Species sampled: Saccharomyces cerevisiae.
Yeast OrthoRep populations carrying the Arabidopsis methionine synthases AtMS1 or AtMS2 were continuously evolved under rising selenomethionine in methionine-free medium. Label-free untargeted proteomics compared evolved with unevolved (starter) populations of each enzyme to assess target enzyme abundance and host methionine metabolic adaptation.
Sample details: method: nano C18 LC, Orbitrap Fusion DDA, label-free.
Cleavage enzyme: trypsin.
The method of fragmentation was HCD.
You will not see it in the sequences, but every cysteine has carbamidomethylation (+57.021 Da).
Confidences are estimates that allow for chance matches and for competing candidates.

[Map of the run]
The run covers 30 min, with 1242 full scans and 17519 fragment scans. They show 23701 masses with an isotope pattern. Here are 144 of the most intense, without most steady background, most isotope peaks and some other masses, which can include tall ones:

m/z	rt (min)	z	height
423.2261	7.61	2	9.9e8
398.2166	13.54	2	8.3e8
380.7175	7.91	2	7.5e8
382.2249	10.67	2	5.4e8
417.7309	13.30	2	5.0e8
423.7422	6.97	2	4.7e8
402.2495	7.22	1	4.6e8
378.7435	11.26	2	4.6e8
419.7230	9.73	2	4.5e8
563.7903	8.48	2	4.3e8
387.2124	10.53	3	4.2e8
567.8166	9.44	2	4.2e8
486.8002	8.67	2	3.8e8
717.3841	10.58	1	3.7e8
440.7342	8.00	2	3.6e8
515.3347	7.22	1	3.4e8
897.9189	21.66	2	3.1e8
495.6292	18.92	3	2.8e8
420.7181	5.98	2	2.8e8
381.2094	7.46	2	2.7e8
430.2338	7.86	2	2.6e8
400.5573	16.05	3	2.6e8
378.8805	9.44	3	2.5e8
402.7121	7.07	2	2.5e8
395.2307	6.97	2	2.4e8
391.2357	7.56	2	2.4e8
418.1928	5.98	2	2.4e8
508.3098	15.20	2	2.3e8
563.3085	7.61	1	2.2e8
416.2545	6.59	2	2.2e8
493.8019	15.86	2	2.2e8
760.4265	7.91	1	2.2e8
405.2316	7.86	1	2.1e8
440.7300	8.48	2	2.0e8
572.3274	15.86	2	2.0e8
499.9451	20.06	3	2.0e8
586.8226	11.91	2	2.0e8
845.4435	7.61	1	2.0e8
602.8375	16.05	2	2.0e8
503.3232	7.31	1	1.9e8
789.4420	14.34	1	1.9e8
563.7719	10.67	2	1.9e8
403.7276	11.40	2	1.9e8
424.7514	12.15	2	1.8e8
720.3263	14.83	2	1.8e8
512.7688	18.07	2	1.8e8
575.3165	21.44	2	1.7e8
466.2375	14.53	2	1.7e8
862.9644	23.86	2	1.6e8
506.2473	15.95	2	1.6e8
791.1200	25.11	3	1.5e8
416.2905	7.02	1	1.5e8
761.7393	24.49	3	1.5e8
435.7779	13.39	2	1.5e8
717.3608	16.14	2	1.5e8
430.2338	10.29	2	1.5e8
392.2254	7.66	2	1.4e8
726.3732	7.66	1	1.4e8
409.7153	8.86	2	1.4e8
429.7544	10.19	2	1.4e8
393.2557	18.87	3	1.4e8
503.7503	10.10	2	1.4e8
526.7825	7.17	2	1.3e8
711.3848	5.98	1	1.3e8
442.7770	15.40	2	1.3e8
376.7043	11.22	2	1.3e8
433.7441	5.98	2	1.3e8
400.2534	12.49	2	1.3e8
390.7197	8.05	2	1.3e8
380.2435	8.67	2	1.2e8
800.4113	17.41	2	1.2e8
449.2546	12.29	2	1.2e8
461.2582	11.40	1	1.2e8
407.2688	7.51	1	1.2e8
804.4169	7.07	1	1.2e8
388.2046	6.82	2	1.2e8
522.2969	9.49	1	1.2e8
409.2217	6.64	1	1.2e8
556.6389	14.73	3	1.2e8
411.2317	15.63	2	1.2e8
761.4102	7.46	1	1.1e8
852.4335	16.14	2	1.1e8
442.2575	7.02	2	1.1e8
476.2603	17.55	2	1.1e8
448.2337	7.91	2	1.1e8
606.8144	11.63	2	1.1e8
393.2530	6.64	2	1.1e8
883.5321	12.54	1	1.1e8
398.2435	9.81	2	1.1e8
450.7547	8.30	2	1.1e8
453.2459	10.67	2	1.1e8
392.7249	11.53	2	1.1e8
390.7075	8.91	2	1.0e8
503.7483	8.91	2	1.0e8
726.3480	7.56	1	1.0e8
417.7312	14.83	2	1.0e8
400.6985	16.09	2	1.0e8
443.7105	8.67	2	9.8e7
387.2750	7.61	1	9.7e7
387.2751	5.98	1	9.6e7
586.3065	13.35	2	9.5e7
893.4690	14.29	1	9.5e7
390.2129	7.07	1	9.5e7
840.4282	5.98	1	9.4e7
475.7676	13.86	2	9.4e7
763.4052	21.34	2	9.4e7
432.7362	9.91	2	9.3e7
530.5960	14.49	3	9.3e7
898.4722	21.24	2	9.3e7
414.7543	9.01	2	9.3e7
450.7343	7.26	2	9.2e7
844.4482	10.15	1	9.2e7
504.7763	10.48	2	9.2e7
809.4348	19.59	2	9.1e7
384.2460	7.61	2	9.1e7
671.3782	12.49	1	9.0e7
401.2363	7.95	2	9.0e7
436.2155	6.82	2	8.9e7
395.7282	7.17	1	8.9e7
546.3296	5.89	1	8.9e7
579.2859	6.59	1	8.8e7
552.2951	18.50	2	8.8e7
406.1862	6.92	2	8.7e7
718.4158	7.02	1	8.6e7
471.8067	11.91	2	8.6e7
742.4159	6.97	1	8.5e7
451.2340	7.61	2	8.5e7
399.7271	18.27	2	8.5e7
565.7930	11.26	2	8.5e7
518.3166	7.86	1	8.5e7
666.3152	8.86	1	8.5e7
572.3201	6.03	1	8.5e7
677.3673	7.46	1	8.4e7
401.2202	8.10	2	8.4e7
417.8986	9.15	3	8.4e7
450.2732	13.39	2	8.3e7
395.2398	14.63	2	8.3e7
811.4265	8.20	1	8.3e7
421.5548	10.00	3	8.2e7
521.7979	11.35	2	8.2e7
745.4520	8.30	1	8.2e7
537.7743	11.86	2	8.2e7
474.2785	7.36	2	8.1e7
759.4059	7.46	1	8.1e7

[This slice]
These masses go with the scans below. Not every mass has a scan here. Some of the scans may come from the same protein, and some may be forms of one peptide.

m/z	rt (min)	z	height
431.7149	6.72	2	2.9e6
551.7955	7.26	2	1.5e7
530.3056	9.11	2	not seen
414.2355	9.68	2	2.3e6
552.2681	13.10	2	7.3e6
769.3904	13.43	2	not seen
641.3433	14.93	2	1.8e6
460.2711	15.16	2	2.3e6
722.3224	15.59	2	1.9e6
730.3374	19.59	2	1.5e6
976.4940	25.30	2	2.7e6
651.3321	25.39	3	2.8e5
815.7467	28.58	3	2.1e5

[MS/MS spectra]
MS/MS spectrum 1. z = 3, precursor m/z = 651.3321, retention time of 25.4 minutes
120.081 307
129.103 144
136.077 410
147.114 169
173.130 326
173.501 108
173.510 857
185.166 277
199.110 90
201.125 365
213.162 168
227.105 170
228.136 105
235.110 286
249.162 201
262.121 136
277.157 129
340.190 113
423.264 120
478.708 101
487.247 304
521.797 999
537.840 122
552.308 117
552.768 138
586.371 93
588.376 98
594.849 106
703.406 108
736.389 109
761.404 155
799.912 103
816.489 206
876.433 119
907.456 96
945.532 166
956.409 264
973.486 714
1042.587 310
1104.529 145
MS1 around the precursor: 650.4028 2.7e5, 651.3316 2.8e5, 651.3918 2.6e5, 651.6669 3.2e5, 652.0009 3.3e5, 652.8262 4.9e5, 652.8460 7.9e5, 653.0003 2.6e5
Candidate: VIVAGTLDINPDDDYGFK [low, 60%]
Interpreted peaks: immonium Y (136.077), immonium F (120.081), a2 (185.166), y8 (956.409), y1 (147.114), b2 (213.162), y1-H2O (129.103), y2-NH3 (277.157), int VAG (228.136), y8++ (478.708)

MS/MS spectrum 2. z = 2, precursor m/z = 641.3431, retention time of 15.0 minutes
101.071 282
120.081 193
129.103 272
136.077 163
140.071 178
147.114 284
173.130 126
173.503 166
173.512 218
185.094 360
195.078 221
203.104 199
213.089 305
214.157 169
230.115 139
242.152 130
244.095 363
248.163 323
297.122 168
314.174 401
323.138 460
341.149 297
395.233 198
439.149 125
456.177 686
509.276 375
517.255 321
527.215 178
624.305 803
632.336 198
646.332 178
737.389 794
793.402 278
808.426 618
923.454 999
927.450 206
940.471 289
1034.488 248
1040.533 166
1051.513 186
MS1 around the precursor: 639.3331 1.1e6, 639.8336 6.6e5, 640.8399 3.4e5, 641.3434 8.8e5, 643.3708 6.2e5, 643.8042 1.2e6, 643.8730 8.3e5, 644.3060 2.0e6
Candidate: QLIYNDISSTK [high, 99%]
Interpreted peaks: y2 (248.163), y1 (147.114), a1 (101.071), y1-H2O (129.103), y8 (927.450), a2 (214.157), y9 (1040.533), immonium Y (136.077), b2 (242.152)
Probable second peptide in the scan: ETQDALDNFTK [z=2] - y3 (395.233), y4 (509.276), y5 (624.305), y6 (737.389), y7 (808.426), y8 (923.454), y9 (1051.513)

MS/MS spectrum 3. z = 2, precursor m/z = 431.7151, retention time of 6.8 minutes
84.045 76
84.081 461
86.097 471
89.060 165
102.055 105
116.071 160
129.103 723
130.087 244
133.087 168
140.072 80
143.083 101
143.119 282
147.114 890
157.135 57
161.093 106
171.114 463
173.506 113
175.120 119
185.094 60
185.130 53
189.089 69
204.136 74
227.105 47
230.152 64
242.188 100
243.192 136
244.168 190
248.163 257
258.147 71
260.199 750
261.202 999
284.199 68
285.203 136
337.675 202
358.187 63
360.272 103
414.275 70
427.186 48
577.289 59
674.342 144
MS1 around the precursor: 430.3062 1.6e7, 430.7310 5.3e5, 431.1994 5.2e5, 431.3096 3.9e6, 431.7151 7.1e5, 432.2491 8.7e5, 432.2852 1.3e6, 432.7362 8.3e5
Candidate: STPEEATK [fairly high, 95%]
Interpreted peaks: y1 (147.114), y1-H2O (129.103), immonium K-NH3 (84.081), y2 (248.163), y1-NH3 (130.087), y6++ (337.675), y6 (674.342), a2 (161.093), immonium E (102.055), immonium E-H2O (84.045), a3 (258.147), b2 (189.089), y2-H2O (230.152), y5 (577.289), int PEEA (427.186)

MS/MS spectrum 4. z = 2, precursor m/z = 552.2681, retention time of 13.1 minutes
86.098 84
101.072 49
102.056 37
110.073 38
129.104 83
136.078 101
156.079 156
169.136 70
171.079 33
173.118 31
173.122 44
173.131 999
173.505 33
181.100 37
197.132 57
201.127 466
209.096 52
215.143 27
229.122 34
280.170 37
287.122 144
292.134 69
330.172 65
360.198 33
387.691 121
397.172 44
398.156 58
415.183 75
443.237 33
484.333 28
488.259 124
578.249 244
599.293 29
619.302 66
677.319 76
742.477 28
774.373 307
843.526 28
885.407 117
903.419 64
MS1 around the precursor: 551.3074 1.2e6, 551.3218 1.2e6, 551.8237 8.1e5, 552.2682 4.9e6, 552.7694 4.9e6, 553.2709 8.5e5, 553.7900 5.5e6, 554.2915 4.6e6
Candidate: TVEPVYQMH [high, 99%]
Interpreted peaks: a2 (173.131), b2 (201.127), y6 (774.373), y4 (578.249), y1 (156.079), y2 (287.122), int PVYQ (488.259), y6++ (387.691), y7-H2O (885.407), immonium Y (136.078), y5 (677.319), y3 (415.183), int PV-CO (169.136), int YQ (292.134), int PVYQM (619.302), b3 (330.172), y7 (903.419), y3-NH3 (398.156), int PV (197.132), immonium Q (101.072), y3-H2O (397.172), immonium H (110.073), immonium E (102.056), int VE (229.122), int PVY (360.198)

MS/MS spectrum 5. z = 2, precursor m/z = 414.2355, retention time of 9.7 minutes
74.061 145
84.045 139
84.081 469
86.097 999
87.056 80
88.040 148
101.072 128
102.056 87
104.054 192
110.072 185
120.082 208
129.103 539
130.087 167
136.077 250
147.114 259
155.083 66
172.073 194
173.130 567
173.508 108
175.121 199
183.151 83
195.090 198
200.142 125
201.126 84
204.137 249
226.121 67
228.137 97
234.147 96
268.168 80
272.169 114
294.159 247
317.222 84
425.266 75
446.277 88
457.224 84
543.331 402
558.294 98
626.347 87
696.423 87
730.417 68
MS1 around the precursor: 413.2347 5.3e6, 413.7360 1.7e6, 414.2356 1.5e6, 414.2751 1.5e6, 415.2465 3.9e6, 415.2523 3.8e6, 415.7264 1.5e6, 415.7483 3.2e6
Candidate: MGTLLHR [fairly high, 95%]
Interpreted peaks: immonium L/I (86.097), y1 (175.121), immonium M (104.054), immonium H (110.072), immonium T (74.061), y6 (696.423), y3 (425.266)

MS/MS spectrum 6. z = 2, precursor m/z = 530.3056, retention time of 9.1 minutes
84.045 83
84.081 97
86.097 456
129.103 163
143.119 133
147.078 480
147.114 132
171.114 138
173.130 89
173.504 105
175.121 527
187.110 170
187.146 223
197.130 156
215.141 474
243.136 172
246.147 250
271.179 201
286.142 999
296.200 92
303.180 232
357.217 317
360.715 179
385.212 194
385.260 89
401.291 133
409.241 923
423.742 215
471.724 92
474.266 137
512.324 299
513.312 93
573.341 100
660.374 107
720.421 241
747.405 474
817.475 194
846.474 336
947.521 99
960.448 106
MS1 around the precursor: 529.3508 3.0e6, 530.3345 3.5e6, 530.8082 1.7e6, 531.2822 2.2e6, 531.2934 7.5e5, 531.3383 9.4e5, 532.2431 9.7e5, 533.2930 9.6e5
Candidate: ELPPTHPIR [fairly high, 95%]
Interpreted peaks: y7++ (409.241), y1 (175.121), a2 (215.141), immonium L/I (86.097), y6 (720.421), y5-H2O++ (303.180), y2-NH3 (271.179), y7 (817.475), y6++ (360.715), b2 (243.136), y3 (385.260), immonium E-H2O (84.045)

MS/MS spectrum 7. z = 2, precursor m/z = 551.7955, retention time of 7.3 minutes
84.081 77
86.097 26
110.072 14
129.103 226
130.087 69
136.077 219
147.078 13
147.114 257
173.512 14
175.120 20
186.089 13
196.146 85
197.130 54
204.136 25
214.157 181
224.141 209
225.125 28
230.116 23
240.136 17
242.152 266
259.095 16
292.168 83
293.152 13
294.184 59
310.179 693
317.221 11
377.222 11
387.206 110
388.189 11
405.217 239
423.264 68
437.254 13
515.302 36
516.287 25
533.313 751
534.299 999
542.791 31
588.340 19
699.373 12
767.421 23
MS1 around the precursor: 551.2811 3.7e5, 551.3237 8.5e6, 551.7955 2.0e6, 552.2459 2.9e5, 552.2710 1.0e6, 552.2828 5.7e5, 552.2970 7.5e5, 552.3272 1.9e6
Candidate: KEQEEQALK [low, 45%]
Interpreted peaks: y1 (147.114), y1-H2O (129.103), immonium K-NH3 (84.081), y1-NH3 (130.087), parent-H2O++ (542.791), immonium L/I (86.097), y5 (588.340), b2-H2O (240.136), y6-H2O (699.373)

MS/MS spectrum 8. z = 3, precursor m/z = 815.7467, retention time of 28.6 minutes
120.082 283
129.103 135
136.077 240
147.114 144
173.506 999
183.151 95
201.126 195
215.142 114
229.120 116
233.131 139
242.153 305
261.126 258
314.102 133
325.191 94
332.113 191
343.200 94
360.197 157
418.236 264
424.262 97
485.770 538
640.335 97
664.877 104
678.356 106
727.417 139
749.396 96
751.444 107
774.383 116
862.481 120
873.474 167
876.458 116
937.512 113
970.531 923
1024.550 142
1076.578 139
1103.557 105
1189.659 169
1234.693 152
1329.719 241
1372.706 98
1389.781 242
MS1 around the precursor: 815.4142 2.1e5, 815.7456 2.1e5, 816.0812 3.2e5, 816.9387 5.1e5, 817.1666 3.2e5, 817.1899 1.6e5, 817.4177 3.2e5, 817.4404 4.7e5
Candidate: DDTVSEDQILPYVPGLDVVNEK [low, 60%]
Interpreted peaks: y9 (970.531), y9++ (485.770), y12 (1329.719), immonium Y (136.077), b3 (332.113), y8 (873.474), int PYV (360.197), y1 (147.114), y1-H2O (129.103), b3-H2O (314.102)

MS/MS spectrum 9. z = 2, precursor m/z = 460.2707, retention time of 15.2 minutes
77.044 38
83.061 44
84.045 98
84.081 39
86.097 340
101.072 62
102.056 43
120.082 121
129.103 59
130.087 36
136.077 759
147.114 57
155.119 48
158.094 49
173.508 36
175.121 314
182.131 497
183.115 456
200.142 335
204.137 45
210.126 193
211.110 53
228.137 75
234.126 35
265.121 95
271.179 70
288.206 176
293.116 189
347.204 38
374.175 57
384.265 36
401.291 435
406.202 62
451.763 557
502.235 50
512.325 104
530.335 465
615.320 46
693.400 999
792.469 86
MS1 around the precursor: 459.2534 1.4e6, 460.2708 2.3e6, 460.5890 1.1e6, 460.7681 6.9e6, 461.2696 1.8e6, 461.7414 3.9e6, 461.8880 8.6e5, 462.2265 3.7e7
Candidate: LNEIFVGK [fairly high, 90%]
Interpreted peaks: immonium L/I (86.097), a2 (200.142), b2-H2O (210.126), immonium F (120.082), immonium E-H2O (84.045), b2 (228.137), y1-H2O (129.103), y1 (147.114), b2-NH3 (211.110), y2 (204.137), immonium E (102.056), immonium K-NH3 (84.081), y1-NH3 (130.087)

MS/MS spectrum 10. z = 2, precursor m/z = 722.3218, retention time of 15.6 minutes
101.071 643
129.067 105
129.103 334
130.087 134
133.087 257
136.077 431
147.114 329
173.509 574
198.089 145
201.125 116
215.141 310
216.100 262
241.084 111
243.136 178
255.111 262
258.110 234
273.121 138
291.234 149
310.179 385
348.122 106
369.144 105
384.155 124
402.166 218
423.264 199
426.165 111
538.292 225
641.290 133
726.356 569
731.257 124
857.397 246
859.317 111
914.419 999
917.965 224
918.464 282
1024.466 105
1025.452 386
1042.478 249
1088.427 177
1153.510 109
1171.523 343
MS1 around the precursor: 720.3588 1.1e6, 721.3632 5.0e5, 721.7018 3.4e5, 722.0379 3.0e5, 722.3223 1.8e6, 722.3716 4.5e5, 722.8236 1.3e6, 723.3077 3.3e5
Candidate: GSQEQGMGMDLYK [high, 99%]
Interpreted peaks: y8 (914.419), immonium Q (101.071), y6 (726.356), immonium Y (136.077), y9-NH3 (1025.452), y2 (310.179), y10 (1171.523), y1-H2O (129.103), y1 (147.114), int SQ (216.100), b3-H2O (255.111), y9 (1042.478), y7 (857.397), int QE (258.110), y4 (538.292), b4 (402.166), y3 (423.264), int SQ-H2O (198.089), b3 (273.121), y1-NH3 (130.087), y11-H2O++ (641.290), b4-H2O (384.155), y10-H2O (1153.510), y9-H2O (1024.466)

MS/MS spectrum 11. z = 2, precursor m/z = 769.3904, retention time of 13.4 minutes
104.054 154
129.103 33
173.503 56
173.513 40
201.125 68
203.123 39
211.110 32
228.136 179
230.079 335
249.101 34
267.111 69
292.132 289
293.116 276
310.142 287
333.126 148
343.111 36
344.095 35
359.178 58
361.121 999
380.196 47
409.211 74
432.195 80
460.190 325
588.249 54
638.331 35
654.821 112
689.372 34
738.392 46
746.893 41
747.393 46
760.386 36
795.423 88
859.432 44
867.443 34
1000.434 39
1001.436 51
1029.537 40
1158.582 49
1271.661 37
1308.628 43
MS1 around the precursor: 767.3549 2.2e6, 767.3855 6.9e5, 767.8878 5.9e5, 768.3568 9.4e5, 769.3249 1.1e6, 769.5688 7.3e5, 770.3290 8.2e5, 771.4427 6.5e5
Candidate: EHLEAVVDQDVQR [medium, 75%]
Interpreted peaks: b2 (267.111), y10 (1158.582), b3 (380.196), y7 (859.432), y9 (1029.537), y11 (1271.661), parent-H2O++ (760.386), b2-H2O (249.101)

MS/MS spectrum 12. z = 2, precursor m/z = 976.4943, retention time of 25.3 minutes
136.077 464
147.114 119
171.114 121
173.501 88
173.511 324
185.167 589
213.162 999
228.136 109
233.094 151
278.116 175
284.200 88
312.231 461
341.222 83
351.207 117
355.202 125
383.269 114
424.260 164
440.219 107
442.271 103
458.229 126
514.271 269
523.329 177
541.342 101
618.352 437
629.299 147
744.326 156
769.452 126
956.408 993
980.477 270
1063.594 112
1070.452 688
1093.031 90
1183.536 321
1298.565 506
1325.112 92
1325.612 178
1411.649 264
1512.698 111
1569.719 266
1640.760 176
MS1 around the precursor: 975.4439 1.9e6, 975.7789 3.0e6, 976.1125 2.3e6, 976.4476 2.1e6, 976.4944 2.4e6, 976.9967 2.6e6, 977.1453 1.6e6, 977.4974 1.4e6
Candidate: VIVAGTLDINPDDDYGFK [high, 99%]
Interpreted peaks: b2 (213.162), y8 (956.408), y9 (1070.452), a2 (185.167), y11 (1298.565), immonium Y (136.077), b3 (312.231), y10 (1183.536), y4 (514.271), y14 (1569.719), y12 (1411.649), b6-H2O (523.329), y15 (1640.760), y6 (744.326), y5 (629.299), b8 (769.452), int VA (171.114), y1 (147.114), y3 (351.207), b4 (383.269), y13 (1512.698), int IN (228.136), int DINP (440.219), b6 (541.342), int IVA (284.200), int IVAG (341.222)

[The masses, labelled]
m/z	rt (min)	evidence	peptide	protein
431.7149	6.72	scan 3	STPEEATK	PAB1
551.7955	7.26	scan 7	KEQEEQALK (only a guess)	HCR1, if the peptide is right
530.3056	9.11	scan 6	ELPPTHPIR	BMH1 (or a close relative)
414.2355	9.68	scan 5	MGTLLHR	COP1
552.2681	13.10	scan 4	TVEPVYQMH	FAS1
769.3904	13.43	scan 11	EHLEAVVDQDVQR (uncertain)	FAS1, if the peptide is right
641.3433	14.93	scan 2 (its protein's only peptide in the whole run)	QLIYNDISSTK	NMA1 (or a close relative) (rests on one peptide)
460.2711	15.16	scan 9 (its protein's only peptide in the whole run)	LNEIFVGK	UBP15 (rests on one peptide)
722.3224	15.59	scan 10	GSQEQGMGMDLYK	FAS1
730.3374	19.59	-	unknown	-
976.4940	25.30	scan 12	VIVAGTLDINPDDDYGFK	FAS1
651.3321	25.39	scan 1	VIVAGTLDINPDDDYGFK (uncertain)	FAS1, if the peptide is right
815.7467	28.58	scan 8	DDTVSEDQILPYVPGLDVVNEK (uncertain)	COP1, if the peptide is right

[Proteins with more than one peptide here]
- Scans 4, 10 and 12: 3 peptides of Fatty acid synthase subunit beta (FAS1, P07149). These scans cover residues 527-544, 1426-1434 and 1670-1682 of its 2051 residues. Scans 1 and 11 may belong here too.